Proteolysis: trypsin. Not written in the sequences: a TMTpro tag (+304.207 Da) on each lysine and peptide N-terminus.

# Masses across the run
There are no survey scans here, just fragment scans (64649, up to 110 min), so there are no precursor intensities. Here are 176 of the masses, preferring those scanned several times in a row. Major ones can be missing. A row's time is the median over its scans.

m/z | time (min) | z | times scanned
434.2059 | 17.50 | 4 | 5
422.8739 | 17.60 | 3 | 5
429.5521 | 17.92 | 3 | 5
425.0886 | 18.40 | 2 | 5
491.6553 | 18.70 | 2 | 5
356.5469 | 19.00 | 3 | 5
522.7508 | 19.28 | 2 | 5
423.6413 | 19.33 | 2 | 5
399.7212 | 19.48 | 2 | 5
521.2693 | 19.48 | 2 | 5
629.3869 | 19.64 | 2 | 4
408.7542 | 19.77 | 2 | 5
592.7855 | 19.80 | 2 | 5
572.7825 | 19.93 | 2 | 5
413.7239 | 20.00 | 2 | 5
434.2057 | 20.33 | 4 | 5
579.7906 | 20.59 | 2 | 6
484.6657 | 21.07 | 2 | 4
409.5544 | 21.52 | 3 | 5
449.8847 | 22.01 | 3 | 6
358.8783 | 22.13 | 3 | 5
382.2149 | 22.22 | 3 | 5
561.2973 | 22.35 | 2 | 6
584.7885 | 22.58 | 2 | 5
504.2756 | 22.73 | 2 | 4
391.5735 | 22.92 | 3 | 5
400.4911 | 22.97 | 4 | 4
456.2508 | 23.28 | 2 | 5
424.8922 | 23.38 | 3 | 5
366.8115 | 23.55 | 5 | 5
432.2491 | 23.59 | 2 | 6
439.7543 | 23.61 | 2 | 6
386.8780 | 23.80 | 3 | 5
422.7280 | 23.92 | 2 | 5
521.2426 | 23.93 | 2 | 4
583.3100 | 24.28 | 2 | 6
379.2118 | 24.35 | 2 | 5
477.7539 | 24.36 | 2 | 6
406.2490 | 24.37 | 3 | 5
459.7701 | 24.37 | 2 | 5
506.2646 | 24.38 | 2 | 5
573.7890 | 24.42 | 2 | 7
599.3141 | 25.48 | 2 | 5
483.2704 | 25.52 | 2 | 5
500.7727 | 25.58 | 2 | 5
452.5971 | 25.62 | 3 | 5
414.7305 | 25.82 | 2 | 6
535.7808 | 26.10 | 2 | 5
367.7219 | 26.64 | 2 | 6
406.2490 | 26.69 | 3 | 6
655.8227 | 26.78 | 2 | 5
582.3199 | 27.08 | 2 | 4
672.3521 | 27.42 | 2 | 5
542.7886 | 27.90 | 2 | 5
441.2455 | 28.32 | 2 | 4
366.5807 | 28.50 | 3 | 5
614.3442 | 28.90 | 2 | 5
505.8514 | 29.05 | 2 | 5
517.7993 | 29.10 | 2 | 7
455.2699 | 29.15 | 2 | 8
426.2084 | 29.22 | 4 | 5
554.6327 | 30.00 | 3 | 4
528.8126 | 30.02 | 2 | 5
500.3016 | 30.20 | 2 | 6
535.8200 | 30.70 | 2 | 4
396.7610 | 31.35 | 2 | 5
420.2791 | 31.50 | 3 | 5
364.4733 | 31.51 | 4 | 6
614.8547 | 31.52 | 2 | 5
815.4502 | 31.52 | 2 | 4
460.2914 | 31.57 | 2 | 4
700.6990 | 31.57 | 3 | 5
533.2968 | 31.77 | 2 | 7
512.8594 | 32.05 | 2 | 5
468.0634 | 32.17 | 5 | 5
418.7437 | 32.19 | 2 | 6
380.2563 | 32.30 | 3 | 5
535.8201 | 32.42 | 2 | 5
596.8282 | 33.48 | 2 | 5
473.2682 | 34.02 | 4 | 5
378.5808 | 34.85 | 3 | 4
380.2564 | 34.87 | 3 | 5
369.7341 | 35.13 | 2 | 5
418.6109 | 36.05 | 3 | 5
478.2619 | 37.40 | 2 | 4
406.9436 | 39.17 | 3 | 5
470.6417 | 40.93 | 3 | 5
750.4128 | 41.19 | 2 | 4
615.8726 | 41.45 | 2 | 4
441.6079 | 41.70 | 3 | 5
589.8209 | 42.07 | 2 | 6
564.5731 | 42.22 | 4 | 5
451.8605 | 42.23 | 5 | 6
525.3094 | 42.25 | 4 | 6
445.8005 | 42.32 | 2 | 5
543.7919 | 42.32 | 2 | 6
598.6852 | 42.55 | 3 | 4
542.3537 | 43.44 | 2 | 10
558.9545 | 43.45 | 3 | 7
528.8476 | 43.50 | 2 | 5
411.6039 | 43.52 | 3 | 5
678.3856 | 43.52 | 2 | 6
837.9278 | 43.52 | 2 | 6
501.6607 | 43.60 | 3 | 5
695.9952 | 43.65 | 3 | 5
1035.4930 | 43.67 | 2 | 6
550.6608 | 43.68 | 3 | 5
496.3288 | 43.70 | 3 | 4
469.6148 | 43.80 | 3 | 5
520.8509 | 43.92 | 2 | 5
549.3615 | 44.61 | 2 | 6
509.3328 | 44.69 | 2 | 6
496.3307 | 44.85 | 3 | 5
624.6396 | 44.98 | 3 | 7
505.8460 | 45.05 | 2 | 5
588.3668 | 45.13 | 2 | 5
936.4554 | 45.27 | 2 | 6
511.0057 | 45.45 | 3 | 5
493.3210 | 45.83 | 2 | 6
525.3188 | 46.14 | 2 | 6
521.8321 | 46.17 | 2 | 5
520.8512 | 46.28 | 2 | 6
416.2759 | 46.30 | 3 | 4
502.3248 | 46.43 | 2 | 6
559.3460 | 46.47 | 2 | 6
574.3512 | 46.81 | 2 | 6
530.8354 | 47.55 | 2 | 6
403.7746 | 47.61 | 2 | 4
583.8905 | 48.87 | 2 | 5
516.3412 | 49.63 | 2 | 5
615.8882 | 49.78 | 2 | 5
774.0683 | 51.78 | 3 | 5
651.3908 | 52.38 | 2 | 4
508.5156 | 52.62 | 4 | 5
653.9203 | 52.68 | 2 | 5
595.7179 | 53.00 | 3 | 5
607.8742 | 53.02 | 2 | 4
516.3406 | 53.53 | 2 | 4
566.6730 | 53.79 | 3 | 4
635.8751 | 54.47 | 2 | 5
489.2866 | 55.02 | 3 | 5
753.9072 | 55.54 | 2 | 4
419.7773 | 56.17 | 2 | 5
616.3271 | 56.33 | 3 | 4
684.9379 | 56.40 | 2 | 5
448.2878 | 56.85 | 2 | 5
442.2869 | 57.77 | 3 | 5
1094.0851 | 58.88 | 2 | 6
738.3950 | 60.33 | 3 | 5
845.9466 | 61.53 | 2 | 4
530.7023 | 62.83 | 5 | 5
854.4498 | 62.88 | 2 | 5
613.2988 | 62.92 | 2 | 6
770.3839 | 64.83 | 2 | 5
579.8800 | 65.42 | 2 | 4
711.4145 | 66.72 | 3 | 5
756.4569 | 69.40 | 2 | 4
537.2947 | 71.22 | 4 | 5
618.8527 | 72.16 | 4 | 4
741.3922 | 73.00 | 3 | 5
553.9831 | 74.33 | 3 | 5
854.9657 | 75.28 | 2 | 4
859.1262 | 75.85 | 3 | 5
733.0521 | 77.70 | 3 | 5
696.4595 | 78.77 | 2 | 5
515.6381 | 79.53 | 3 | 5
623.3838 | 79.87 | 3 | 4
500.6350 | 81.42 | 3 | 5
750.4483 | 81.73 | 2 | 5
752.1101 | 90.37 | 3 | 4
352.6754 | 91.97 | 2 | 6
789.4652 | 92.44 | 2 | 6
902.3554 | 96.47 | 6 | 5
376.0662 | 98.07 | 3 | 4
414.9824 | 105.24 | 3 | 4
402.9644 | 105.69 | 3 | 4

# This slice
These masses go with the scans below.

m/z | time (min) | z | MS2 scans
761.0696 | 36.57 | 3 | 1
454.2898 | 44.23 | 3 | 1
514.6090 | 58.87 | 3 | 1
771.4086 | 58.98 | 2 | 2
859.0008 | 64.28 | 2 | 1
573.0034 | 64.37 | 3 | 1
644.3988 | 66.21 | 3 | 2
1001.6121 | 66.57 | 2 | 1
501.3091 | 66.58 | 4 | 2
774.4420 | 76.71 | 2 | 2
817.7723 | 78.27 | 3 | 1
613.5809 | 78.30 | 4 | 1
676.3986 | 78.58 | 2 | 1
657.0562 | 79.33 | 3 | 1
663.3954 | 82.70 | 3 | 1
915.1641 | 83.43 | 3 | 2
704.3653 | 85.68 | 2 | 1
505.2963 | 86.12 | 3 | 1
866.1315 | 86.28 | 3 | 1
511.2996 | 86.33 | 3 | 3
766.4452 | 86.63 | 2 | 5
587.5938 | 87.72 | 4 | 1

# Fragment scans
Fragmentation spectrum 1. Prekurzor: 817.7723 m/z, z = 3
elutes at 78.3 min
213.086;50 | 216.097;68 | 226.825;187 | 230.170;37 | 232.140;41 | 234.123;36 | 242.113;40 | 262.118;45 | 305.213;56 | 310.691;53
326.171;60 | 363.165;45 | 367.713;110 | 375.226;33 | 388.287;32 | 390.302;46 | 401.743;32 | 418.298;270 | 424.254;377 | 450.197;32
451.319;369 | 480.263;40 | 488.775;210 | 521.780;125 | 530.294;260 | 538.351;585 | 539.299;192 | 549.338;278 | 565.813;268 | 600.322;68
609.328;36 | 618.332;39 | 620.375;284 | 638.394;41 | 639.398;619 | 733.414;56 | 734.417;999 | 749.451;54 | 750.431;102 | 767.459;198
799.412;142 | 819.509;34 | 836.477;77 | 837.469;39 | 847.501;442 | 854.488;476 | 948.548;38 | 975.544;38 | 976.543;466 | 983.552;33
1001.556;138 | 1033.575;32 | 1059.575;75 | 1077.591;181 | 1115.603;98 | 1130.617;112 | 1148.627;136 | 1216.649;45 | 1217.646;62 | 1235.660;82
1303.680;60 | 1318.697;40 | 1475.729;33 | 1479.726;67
Ranked matches:
* IMANLETASTNFSQTSK: 99%
Marked peaks:
TN internal: 216.097
NF-CO internal: 234.123
NF internal: 262.118
whole tag: 305.213
TNF internal: 363.165
y4-H2O++: 375.226
a1: 390.302
b1: 418.298
STNF internal: 450.197
y1: 451.319
y2: 538.351
b2: 549.338
b3: 620.375
y3: 639.398
b4: 734.417
y4-H2O: 749.451
y4-NH3: 750.431
y4: 767.459
a5: 819.509
y5-H2O: 836.477
y5-NH3: 837.469
b5: 847.501
y5: 854.488
a6: 948.548
b6: 976.543
y6-H2O: 983.552
y6: 1001.556
b7-H2O: 1059.575
b7: 1077.591
y7: 1115.603
b8-H2O: 1130.617
b8: 1148.627
y8: 1216.649
b9-H2O: 1217.646
b9: 1235.660
y9: 1303.680
b10-H2O: 1318.697

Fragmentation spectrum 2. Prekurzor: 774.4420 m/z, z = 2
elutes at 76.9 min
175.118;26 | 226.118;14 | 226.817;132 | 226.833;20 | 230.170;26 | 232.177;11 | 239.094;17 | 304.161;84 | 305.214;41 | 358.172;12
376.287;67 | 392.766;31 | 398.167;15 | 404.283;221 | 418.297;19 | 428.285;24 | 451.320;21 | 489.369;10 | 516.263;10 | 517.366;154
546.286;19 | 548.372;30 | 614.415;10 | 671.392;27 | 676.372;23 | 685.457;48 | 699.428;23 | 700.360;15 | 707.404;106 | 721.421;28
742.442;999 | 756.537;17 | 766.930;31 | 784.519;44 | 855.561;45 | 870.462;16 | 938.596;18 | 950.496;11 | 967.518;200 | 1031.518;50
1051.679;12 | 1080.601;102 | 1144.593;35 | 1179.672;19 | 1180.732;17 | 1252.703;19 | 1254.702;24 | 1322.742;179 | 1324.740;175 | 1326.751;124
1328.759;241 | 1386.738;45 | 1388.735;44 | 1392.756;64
Ranked matches:
* VLPAVAM[+15.9949]LEER: 99%
Marked peaks:
y1: 175.118
y2: 304.161
whole tag: 305.214
a1: 376.287
b1: 404.283
a2: 489.369
y9++: 516.263
b2: 517.366
y4: 546.286
b3: 614.415
b4: 685.457
y6-CH4SO: 700.360
precursor-CH4SO++: 742.442
b5: 784.519
b6: 855.561
y8-CH4SO: 870.462
b7-CH4SO: 938.596
y9-CH4SO: 967.518
y9: 1031.518
b8-CH4SO: 1051.679
y10-CH4SO: 1080.601
y10: 1144.593

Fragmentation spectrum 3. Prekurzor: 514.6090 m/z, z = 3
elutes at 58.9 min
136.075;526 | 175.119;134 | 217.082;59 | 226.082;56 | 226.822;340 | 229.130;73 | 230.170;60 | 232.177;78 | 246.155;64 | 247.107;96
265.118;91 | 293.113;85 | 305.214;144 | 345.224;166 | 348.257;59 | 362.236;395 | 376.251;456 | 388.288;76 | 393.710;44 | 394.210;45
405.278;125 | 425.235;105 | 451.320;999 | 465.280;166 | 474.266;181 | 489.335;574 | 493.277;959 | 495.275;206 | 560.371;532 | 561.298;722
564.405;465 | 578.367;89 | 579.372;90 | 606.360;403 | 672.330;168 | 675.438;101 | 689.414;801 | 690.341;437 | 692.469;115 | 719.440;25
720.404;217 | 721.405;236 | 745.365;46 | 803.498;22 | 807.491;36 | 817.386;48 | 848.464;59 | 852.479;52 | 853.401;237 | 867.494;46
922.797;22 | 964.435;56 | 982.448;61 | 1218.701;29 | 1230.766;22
Ranked matches:
* AIAEYESEVAR: 99%
Marked peaks:
imm(Y): 136.075
y1: 175.119
ES internal: 217.082
y2-NH3: 229.130
y2: 246.155
EY-CO internal: 265.118
EY internal: 293.113
whole tag: 305.214
y3: 345.224
a1: 348.257
b1: 376.251
y4: 474.266
b2: 489.335
b3: 560.371
y5: 561.298
y6-H2O: 672.330
b4: 689.414
y6: 690.341
b5: 852.479
y7: 853.401
y8-H2O: 964.435
y8: 982.448

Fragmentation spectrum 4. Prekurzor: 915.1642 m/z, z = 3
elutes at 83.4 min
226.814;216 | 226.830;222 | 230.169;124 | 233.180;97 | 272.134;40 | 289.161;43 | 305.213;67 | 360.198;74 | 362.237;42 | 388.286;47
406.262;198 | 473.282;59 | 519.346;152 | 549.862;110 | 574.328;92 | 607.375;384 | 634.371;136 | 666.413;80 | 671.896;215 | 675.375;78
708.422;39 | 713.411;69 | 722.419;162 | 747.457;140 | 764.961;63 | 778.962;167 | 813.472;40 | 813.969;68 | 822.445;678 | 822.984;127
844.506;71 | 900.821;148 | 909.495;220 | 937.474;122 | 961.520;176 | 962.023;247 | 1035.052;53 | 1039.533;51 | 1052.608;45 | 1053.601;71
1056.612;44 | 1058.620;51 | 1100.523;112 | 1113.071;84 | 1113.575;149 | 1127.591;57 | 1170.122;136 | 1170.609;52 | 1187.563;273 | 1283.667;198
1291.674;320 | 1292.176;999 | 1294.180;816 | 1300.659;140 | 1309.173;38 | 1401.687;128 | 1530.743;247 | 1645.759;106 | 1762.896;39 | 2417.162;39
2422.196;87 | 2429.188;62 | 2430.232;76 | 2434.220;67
Ranked matches:
* TIFKDETLSYDFTTLANR: 99%
Marked peaks:
y2-NH3: 272.134
y2: 289.161
whole tag: 305.213
y3: 360.198
b1: 406.262
y4: 473.282
b2: 519.346
b4++: 549.862
y5: 574.328
b5++: 607.375
b3: 666.413
b6++: 671.896
y6: 675.375
b7-H2O++: 713.411
b7++: 722.419
b8++: 778.962
b9-H2O++: 813.472
b9-NH3++: 813.969
y7: 822.445
precursor-NH3+++: 909.495
y8: 937.474
b11++: 961.520
b11++ M+1: 962.023
b12++: 1035.052
y15++: 1039.533
y9: 1100.523
y16++: 1113.071
y16++ M+1: 1113.575
b14-NH3++: 1127.591
y10: 1187.563
y11: 1300.659
y12: 1401.687
y13: 1530.743
y14: 1645.759

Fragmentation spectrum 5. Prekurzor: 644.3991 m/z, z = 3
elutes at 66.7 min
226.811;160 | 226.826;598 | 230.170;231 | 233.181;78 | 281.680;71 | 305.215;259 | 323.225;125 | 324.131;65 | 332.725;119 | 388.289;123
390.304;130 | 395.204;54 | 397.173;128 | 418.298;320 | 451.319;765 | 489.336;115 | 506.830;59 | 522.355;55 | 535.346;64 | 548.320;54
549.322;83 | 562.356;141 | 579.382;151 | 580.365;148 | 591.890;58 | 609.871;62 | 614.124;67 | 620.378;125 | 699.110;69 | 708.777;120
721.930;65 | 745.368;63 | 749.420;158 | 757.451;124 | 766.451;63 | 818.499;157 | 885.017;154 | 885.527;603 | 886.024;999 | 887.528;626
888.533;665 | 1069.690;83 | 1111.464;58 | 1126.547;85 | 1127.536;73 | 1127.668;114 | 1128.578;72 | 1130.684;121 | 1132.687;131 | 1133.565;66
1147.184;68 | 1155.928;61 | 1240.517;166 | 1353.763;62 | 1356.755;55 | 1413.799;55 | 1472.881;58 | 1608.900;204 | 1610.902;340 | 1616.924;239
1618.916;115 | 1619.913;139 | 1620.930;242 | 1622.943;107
Ranked matches:
* LAMELGEKK: 90%
* LAMELGKEK: 5%
Marked peaks (best match):
whole tag: 305.215
a1: 390.304
b1: 418.298
y1: 451.319
b2: 489.336
y3++: 506.830
y4++: 535.346
y5++: 591.890
b3: 620.378
y7++: 721.930
b4: 749.420
y8++: 757.451
y4: 1069.690

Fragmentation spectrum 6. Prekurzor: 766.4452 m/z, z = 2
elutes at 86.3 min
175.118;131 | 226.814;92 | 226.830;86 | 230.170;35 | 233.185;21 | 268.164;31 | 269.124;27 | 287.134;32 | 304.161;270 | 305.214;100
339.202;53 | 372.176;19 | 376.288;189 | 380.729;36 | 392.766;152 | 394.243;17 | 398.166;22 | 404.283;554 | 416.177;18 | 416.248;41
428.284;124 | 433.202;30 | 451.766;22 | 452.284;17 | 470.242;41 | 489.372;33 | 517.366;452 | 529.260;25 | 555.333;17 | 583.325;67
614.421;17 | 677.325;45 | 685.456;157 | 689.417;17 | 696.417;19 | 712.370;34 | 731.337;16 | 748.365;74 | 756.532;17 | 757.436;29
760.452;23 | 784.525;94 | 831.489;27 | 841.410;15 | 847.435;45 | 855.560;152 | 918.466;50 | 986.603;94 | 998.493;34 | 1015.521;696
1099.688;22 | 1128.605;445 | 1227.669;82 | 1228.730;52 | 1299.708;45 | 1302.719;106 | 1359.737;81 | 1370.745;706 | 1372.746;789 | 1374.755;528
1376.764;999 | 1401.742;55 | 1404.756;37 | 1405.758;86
Against scan 2, this peptide measures about 15.99 Da lighter. Shared peaks include that scan's b1, b2, b3, b4, b5, b6, y1 and y2. Shifted by that mass: scan 2's y9 to 1015.521, y10 to 1128.605.
Ranked matches:
* VLPAVAMLEER: 99%
Marked peaks:
y1: 175.118
PAV internal: 268.164
y2-NH3: 287.134
y2: 304.161
whole tag: 305.214
PAVA internal: 339.202
LEE internal: 372.176
a1: 376.288
b1: 404.283
y3-NH3: 416.177
y3: 433.202
PAVAM internal: 470.242
a2: 489.372
b2: 517.366
y4-NH3: 529.260
PAVAML internal: 583.325
b3: 614.421
y5: 677.325
b4: 685.456
y6-NH3: 731.337
y6: 748.365
a5: 756.532
precursor-H2O++: 757.436
b5: 784.525
y7: 847.435
b6: 855.560
y8: 918.466
b7: 986.603
y9-NH3: 998.493
y9: 1015.521
b8: 1099.688
y10: 1128.605
b9: 1228.730

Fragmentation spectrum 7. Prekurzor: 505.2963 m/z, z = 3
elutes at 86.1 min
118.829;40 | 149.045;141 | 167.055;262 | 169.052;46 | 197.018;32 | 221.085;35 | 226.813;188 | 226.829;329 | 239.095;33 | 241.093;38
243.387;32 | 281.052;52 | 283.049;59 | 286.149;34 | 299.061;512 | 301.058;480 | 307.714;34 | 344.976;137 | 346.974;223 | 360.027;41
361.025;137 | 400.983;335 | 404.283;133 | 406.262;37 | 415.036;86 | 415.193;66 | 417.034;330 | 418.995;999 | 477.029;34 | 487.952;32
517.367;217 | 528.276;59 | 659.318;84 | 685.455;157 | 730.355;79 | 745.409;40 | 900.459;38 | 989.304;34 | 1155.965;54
Compared with scan 6, the neutral mass is about 18.01 Da lighter. The peaks in common include scan 6's b1, b2 and b4. Shifted by that mass: that scan's y2 to 286.149, y3 to 415.193, y5 to 659.318, y6 to 730.355, y8 to 900.459.
Ranked matches:
* VLPAVAMLEE[-18.0106]R: 65%
* VLPAVAMLE[-18.0106]ER: 20%
Marked peaks (best match):
y2: 286.149
b1: 404.283
y3: 415.193
b2: 517.367
y4: 528.276
y5: 659.318
b4: 685.455
y6: 730.355
y8: 900.459

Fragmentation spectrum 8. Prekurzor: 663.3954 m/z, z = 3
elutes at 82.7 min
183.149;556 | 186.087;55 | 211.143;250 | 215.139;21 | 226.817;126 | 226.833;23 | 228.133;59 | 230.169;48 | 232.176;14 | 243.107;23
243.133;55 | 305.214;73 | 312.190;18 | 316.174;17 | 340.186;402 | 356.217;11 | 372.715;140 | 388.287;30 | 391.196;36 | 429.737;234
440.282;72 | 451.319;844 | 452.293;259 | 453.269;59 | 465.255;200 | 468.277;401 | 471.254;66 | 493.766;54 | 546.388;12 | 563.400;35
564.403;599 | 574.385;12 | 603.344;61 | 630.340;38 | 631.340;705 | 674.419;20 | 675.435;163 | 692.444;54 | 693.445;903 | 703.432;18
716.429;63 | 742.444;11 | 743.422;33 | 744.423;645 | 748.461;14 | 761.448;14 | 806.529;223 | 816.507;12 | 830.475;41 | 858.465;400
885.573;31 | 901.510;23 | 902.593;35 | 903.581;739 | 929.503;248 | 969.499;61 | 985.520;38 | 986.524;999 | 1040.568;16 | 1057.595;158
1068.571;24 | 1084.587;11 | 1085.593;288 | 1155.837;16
Ranked matches:
* YYLNAGVPIEIK: 99%
Marked peaks:
PI-CO internal: 183.149
NA internal: 186.087
PI internal: 211.143
IE-CO internal: 215.139
LN internal: 228.133
NAG internal: 243.107
IE internal: 243.133
whole tag: 305.214
PIE internal: 340.186
IEI internal: 356.217
YLN internal: 391.196
a1: 440.282
y1: 451.319
y5++: 452.293
PIEI internal: 453.269
b1: 468.277
y2: 564.403
a2: 603.344
b2: 631.340
y3-H2O: 675.435
y3: 693.445
a3: 716.429
b3: 744.423
y4: 806.529
a4: 830.475
b4: 858.465
y5-H2O: 885.573
a5: 901.510
y5: 903.581
b5: 929.503
b6-NH3: 969.499
b6: 986.524
a7: 1057.595
b7-NH3: 1068.571
b7: 1085.593

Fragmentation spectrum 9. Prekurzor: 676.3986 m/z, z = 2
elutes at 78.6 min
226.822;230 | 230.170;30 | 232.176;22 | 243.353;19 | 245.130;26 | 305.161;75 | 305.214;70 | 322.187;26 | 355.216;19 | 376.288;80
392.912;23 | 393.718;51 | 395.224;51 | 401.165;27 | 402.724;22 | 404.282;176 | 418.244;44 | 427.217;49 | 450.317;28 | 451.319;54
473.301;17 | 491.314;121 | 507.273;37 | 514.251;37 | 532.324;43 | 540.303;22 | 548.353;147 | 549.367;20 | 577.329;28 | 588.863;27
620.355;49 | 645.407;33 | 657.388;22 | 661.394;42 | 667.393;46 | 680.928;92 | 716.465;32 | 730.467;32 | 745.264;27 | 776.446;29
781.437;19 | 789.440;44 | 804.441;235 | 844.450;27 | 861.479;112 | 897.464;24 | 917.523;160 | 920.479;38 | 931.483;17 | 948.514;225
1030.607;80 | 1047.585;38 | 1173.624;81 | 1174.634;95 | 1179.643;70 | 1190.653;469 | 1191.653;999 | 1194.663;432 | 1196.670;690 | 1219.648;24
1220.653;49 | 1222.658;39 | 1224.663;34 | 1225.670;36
Ranked matches:
* VSPSELLFR: 99%
Marked peaks:
y2-NH3: 305.161
whole tag: 305.214
y2: 322.187
a1: 376.288
SPSE internal: 401.165
b1: 404.282
y3-NH3: 418.244
PSEL internal: 427.217
b2-H2O: 473.301
b2: 491.314
PSELL internal: 540.303
y4: 548.353
b4-H2O: 657.388
precursor-H2O++: 667.393
a5: 776.446
b5: 804.441
y7-NH3: 844.450
y7: 861.479
b6: 917.523
y8-NH3: 931.483
y8: 948.514
b7: 1030.607

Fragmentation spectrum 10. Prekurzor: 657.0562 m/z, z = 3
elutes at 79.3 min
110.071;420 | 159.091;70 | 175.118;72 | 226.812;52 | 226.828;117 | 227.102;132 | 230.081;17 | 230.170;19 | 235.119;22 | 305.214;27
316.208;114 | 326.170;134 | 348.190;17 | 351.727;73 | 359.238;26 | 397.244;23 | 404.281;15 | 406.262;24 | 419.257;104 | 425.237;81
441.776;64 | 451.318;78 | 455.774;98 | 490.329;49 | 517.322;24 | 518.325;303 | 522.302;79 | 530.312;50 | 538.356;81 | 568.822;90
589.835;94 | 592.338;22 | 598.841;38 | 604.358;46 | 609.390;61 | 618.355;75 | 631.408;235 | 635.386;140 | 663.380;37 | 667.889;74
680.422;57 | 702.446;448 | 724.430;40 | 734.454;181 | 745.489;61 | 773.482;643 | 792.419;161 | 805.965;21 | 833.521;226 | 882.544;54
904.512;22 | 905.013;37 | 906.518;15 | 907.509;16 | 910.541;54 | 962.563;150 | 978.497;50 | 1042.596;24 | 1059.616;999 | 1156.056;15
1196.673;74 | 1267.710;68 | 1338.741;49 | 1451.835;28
Ranked matches:
* NVLAAHPEVVIYALR: 99%
Marked peaks:
imm(H): 110.071
y1: 175.118
PE internal: 227.102
HP internal: 235.119
whole tag: 305.214
PEV internal: 326.170
IYA internal: 348.190
y3: 359.238
b1: 419.257
PEVV internal: 425.237
b6++: 455.774
a2: 490.329
b2: 518.325
y4: 522.302
y9++: 530.312
b8++: 568.822
y10-H2O++: 589.835
y10++: 598.841
b9++: 618.355
b3: 631.408
y5: 635.386
b10++: 667.889
b4: 702.446
b11++: 724.430
y6: 734.454
a5: 745.489
b5: 773.482
b12++: 805.965
y7: 833.521
a6: 882.544
b6: 910.541
y8: 962.563
y9-NH3: 1042.596
y9: 1059.616
y10: 1196.673
y11: 1267.710
y12: 1338.741
y13: 1451.835
Probable co-eluting peptide: TWAEWYM[+15.9949]AASK [z=3] - y1 451.318, b2 592.338, y3 609.390, b3 663.380, y4 680.422, b4 792.419, b5 978.497

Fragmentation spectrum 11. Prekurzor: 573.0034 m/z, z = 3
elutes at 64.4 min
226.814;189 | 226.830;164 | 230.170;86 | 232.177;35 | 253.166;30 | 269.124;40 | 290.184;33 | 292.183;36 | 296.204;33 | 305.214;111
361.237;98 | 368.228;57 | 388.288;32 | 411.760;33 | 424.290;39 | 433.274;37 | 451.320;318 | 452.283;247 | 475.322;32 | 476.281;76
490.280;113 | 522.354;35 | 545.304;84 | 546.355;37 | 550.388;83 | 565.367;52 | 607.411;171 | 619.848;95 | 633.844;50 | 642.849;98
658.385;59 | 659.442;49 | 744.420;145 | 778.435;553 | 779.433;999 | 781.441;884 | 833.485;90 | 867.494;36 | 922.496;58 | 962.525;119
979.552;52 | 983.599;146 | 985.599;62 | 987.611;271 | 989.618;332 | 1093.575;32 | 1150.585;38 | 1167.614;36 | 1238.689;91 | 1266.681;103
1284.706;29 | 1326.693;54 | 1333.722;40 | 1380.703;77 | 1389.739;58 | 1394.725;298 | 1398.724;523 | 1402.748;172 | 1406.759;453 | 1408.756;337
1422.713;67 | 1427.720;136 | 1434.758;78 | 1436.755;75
Ranked matches:
* FLREEMGVK: 99%
Marked peaks:
whole tag: 305.214
b3++: 361.237
a1: 424.290
y1: 451.320
b1: 452.283
b5++: 490.280
y2: 550.388
b2: 565.367
y3: 607.411
b8++: 633.844
b4-NH3: 833.485
y5: 867.494
b5-NH3: 962.525
b5: 979.552
b6-NH3: 1093.575
b7-NH3: 1150.585
b7: 1167.614
a8: 1238.689
b8: 1266.681

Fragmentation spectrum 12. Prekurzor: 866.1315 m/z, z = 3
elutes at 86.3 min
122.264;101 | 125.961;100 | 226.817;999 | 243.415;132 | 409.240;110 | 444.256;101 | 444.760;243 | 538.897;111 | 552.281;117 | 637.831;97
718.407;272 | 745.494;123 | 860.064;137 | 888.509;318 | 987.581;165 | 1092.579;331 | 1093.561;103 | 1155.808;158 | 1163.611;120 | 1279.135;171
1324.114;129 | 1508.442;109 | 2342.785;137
Ranked matches:
* AEGGVVAVFANNAPAFYAVTPAR: 90%
Marked peaks:
y4: 444.256
b5: 718.407
b7: 888.509
b8: 987.581
y10: 1092.579
y11: 1163.611

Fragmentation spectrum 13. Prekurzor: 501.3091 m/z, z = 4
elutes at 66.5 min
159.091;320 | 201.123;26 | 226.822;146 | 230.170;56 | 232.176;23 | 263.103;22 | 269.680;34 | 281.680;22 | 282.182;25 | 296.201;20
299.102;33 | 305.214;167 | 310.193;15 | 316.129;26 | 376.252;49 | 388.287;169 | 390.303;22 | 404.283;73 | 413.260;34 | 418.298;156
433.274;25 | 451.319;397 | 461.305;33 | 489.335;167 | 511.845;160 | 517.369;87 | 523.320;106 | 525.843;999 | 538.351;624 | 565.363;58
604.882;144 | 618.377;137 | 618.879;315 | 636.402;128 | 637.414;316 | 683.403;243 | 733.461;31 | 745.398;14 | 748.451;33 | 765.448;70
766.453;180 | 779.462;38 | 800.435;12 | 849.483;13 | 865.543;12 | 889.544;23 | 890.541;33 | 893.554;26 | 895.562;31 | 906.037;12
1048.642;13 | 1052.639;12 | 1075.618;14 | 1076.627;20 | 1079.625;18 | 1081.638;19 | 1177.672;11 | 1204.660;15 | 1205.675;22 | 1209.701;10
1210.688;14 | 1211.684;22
Ranked matches:
* LAEKWEVSK: 99%
Marked peaks:
imm(W): 159.091
y2++: 269.680
whole tag: 305.214
WE internal: 316.129
a1: 390.303
b1: 418.298
y1: 451.319
b2: 489.335
b4++: 525.843
y2: 538.351
b3: 618.377
b5++: 618.879
y3: 637.414
b6++: 683.403
y4-H2O: 748.451

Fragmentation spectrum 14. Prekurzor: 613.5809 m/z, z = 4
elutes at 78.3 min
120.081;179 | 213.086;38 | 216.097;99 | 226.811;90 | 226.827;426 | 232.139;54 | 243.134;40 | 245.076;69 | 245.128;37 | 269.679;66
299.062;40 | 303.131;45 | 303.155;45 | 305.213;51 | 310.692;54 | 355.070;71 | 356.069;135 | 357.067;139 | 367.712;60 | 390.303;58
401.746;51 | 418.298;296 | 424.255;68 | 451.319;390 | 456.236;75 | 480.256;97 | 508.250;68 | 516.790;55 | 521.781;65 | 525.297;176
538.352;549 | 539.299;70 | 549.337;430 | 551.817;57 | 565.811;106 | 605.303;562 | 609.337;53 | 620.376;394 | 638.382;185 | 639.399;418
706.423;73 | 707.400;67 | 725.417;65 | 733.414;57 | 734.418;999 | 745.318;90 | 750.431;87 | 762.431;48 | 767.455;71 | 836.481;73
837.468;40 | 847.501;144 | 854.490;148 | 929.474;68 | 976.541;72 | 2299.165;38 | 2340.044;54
Same neutral mass as scan 1, in a different charge state and at about the same time. The peaks in common include scan 1's b4, b5, b6, y1, y2, y3, y4 and y5.
Ranked matches:
* IMANLETASTNFSQTSK: 99%
Marked peaks:
imm(F): 120.081
TN internal: 216.097
LE internal: 243.134
y2++: 269.679
STN internal: 303.131
whole tag: 305.213
a1: 390.303
b1: 418.298
y1: 451.319
y2: 538.352
b2: 549.337
b3: 620.376
y3: 639.399
a4: 706.423
b4: 734.418
y4-NH3: 750.431
y4: 767.455
y5-H2O: 836.481
y5-NH3: 837.468
b5: 847.501
y5: 854.490
b6: 976.541

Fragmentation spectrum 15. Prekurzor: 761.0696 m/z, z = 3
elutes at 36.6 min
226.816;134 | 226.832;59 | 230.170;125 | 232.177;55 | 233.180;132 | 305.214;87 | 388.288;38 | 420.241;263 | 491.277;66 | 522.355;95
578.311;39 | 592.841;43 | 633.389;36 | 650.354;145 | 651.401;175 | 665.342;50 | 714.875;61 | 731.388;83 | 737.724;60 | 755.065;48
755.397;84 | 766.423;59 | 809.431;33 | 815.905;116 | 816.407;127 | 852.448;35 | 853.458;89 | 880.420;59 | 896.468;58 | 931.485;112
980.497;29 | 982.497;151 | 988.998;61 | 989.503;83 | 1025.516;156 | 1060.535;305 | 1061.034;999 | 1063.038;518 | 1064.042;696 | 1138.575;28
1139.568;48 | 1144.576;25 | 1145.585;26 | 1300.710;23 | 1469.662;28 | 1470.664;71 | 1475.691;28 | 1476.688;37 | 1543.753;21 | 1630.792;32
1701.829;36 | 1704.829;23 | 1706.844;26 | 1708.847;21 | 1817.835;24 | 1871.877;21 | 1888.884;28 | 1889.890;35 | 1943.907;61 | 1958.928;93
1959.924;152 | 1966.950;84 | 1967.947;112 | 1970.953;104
Ranked matches:
* DASSSKDESDEKA: 99%
Marked peaks:
whole tag: 305.214
b1: 420.241
b2: 491.277
y2: 522.355
b3: 578.311
b6++: 592.841
y3-H2O: 633.389
b7++: 650.354
y3: 651.401
b4: 665.342
b8++: 714.875
precursor-H2O+++: 755.065
precursor-NH3+++: 755.397
y4: 766.423
b10++: 815.905
b10++ M+1: 816.407
y10++: 852.448
y5: 853.458
b11++: 880.420
y12++: 931.485
y6: 982.497
b10: 1630.792

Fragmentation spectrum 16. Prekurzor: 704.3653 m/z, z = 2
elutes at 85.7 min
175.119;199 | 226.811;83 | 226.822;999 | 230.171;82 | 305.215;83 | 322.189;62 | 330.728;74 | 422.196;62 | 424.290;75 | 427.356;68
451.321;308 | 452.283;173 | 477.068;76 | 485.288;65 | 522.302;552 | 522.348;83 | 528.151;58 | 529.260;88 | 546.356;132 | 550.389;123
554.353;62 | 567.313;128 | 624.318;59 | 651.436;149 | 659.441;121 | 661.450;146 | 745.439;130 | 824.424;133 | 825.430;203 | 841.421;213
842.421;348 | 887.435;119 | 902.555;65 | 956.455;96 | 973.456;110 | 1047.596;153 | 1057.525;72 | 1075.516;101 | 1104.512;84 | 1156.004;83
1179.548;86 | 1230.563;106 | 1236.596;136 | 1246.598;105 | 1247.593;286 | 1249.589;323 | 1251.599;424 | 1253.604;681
Ranked matches:
* FDFGDSLFR: 99%
Marked peaks:
y1: 175.119
whole tag: 305.215
y2: 322.189
a1: 424.290
b1: 452.283
y4: 522.302
b2: 567.313
y7: 841.421
y8: 956.455
b6: 973.456

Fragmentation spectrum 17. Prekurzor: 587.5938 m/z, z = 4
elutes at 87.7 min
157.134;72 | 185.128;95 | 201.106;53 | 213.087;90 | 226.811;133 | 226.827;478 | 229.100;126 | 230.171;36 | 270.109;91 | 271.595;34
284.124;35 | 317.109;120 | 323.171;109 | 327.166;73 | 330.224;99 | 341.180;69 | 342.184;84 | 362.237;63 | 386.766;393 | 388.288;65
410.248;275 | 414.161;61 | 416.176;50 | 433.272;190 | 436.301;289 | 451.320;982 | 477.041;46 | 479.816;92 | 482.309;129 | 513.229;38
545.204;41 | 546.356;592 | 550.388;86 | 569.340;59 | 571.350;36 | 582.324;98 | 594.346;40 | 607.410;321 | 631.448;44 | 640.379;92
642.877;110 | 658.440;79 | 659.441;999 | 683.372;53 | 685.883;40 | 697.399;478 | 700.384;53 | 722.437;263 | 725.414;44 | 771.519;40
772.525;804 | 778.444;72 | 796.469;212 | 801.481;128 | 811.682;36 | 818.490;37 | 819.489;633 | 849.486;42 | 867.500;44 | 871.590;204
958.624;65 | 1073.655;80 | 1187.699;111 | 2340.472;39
Ranked matches:
* GALLLVSDNPMIPDGVK: 99%
Marked peaks:
AL-CO internal: 157.134
AL internal: 185.128
PM-CO internal: 201.106
PD internal: 213.087
PM internal: 229.100
PDG internal: 270.109
SDN internal: 317.109
PMI internal: 342.184
b1: 362.237
y5++: 410.248
SDNP internal: 414.161
VSDN internal: 416.176
b2: 433.272
y1: 451.320
b3: 546.356
y2: 550.388
y3: 607.410
a4: 631.448
b4: 659.441
y4: 722.437
b5: 772.525
y5-H2O: 801.481
y5: 819.489
b6: 871.590
b7: 958.624
b8: 1073.655
b9: 1187.699

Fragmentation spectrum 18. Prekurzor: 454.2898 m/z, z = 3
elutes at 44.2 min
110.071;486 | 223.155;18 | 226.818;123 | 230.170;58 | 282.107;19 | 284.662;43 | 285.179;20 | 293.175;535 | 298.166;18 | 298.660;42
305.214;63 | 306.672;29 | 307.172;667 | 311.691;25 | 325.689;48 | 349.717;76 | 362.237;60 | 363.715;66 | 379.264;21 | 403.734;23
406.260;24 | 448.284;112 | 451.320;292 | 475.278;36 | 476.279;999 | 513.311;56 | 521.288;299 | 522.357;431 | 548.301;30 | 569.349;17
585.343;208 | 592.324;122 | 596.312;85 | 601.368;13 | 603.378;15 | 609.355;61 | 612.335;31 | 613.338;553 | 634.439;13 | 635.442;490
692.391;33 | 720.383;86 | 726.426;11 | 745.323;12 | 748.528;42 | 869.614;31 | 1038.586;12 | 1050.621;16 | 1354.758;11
Ranked matches:
* GNHILAK: 99%
Marked peaks:
imm(H): 110.071
b3-H2O++: 298.166
b3-NH3++: 298.660
whole tag: 305.214
b3++: 307.172
b1: 362.237
b4++: 363.715
precursor-H2O+++: 448.284
y1: 451.320
b2: 476.279
y2: 522.357
a3: 585.343
b3-NH3: 596.312
b3: 613.338
y3: 635.442
b4: 726.426
y4: 748.528

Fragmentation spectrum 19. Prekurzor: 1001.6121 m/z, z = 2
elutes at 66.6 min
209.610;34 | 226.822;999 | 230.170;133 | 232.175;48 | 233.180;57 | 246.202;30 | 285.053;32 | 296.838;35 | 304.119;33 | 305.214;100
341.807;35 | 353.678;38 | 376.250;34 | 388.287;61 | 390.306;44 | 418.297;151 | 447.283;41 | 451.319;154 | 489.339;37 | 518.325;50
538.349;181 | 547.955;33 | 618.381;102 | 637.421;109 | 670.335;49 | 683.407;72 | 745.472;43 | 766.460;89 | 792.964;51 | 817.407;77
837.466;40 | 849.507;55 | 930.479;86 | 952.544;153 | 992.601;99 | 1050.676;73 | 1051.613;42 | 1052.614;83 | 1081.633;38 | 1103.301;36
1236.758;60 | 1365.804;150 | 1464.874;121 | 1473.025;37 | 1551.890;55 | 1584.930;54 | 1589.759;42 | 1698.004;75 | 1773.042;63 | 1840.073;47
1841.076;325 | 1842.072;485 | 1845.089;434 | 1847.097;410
The same neutral mass as scan 13, at another charge and at about the same time. Shared peaks include that scan's b1, b2, b3, b6++, y1, y2 and y3.
Ranked matches:
* LAEKWEVSK: 99%
Marked peaks:
whole tag: 305.214
a1: 390.306
b1: 418.297
y1: 451.319
b2: 489.339
y2: 538.349
b3: 618.381
y3: 637.421
b6++: 683.407
y4: 766.460
y8++: 792.964
y5: 952.544
precursor-H2O++: 992.601
b4: 1050.676
b5: 1236.758
b6: 1365.804
b7: 1464.874
b8: 1551.890
y8: 1584.930

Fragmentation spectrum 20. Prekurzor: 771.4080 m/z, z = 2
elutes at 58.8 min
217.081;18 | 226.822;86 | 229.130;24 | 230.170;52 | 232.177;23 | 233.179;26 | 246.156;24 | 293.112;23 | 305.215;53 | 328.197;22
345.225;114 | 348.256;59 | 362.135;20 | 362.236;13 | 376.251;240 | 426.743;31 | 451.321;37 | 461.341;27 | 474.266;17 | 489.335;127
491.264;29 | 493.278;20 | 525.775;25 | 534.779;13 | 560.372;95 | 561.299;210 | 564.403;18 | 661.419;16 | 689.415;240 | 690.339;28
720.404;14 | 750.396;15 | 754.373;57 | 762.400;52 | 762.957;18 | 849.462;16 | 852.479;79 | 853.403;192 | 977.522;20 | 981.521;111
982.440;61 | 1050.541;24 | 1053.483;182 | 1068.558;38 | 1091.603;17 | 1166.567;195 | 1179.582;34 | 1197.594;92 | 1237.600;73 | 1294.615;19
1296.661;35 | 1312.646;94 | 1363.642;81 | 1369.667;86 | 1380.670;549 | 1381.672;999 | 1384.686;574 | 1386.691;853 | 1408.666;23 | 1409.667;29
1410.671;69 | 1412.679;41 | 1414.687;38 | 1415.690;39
The same neutral mass as scan 3, at another charge and at about the same time. The peaks in common include that scan's b5, y2, y3, y4, y5, y6, y7 and y8.
Ranked matches:
* AIAEYESEVAR: 99%
Marked peaks:
y2-NH3: 229.130
y2: 246.156
whole tag: 305.215
y3-NH3: 328.197
y3: 345.225
a1: 348.256
b1: 376.251
a2: 461.341
y4: 474.266
b2: 489.335
b3: 560.372
y5: 561.299
a4: 661.419
b4: 689.415
y6: 690.339
precursor-H2O++: 762.400
b5: 852.479
y7: 853.403
b6: 981.521
y8: 982.440
b7-H2O: 1050.541
y9: 1053.483
b7: 1068.558
y10: 1166.567
b8-H2O: 1179.582
b8: 1197.594
b9: 1296.661

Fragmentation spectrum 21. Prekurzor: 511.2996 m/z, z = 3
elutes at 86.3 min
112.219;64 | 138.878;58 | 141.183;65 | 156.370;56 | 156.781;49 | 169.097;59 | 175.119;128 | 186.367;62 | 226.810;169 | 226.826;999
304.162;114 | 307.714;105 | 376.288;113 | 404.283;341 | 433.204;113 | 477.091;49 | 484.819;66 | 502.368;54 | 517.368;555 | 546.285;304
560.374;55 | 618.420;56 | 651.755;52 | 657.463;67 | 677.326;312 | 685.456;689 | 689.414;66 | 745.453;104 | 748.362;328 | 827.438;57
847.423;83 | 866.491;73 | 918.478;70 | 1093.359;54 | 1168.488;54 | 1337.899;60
Same neutral mass as scan 6, at another charge and at about the same time. Recurring here: scan 6's b4, y1, y2, y3, y5, y6, y7 and y8.
Ranked matches:
* VLPAVAMLEER: 99%
Marked peaks:
PA internal: 169.097
y1: 175.119
y2: 304.162
a1: 376.288
b1: 404.283
y3: 433.204
b2: 517.368
y4: 546.285
a4: 657.463
y5: 677.326
b4: 685.456
y6: 748.362
y7: 847.423
y8: 918.478

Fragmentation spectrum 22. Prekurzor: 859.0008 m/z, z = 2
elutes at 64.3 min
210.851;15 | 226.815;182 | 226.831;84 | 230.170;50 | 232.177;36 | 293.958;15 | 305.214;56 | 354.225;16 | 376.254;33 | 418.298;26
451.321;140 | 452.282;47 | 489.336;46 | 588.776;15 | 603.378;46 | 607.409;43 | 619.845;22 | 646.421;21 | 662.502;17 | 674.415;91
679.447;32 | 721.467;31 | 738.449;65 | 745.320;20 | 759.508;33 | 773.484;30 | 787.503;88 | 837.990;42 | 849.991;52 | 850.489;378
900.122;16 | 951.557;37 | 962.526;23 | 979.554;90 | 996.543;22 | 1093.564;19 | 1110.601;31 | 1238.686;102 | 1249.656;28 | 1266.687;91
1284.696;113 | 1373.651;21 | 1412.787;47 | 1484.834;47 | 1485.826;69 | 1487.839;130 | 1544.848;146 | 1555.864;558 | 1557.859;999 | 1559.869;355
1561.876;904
The same neutral mass as scan 11, at another charge and at about the same time. Recurring here: that scan's b1, b5, b8, y1 and y3.
Ranked matches:
* FLREEMGVK: 99%
Marked peaks:
whole tag: 305.214
y1: 451.321
b1: 452.282
y3: 607.409
b3: 721.467
y4: 738.449
precursor-H2O++: 849.991
precursor-NH3++: 850.489
a5: 951.557
b5-NH3: 962.526
b5: 979.554
y6: 996.543
b6-NH3: 1093.564
b6: 1110.601
a8: 1238.686
b8-NH3: 1249.656
b8: 1266.687

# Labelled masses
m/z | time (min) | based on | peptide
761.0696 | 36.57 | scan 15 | DASSSKDESDEKA
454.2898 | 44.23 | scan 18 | GNHILAK
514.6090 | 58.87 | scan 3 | AIAEYESEVAR
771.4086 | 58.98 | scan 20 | AIAEYESEVAR
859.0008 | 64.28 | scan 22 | FLREEMGVK
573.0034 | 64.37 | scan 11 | FLREEMGVK
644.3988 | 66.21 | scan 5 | LAMELGEKK
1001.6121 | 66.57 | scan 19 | LAEKWEVSK
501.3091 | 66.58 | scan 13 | LAEKWEVSK
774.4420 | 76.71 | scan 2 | VLPAVAM[+15.9949]LEER
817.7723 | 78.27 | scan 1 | IMANLETASTNFSQTSK
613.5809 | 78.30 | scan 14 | IMANLETASTNFSQTSK
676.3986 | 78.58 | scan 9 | VSPSELLFR
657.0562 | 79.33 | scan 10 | NVLAAHPEVVIYALR
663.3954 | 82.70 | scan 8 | YYLNAGVPIEIK
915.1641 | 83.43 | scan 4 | TIFKDETLSYDFTTLANR
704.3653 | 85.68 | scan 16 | FDFGDSLFR
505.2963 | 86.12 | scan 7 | VLPAVAMLEE[-18.0106]R (site uncertain)
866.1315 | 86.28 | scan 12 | AEGGVVAVFANNAPAFYAVTPAR
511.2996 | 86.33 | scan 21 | VLPAVAMLEER
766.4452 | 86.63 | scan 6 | VLPAVAMLEER
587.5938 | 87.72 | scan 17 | GALLLVSDNPMIPDGVK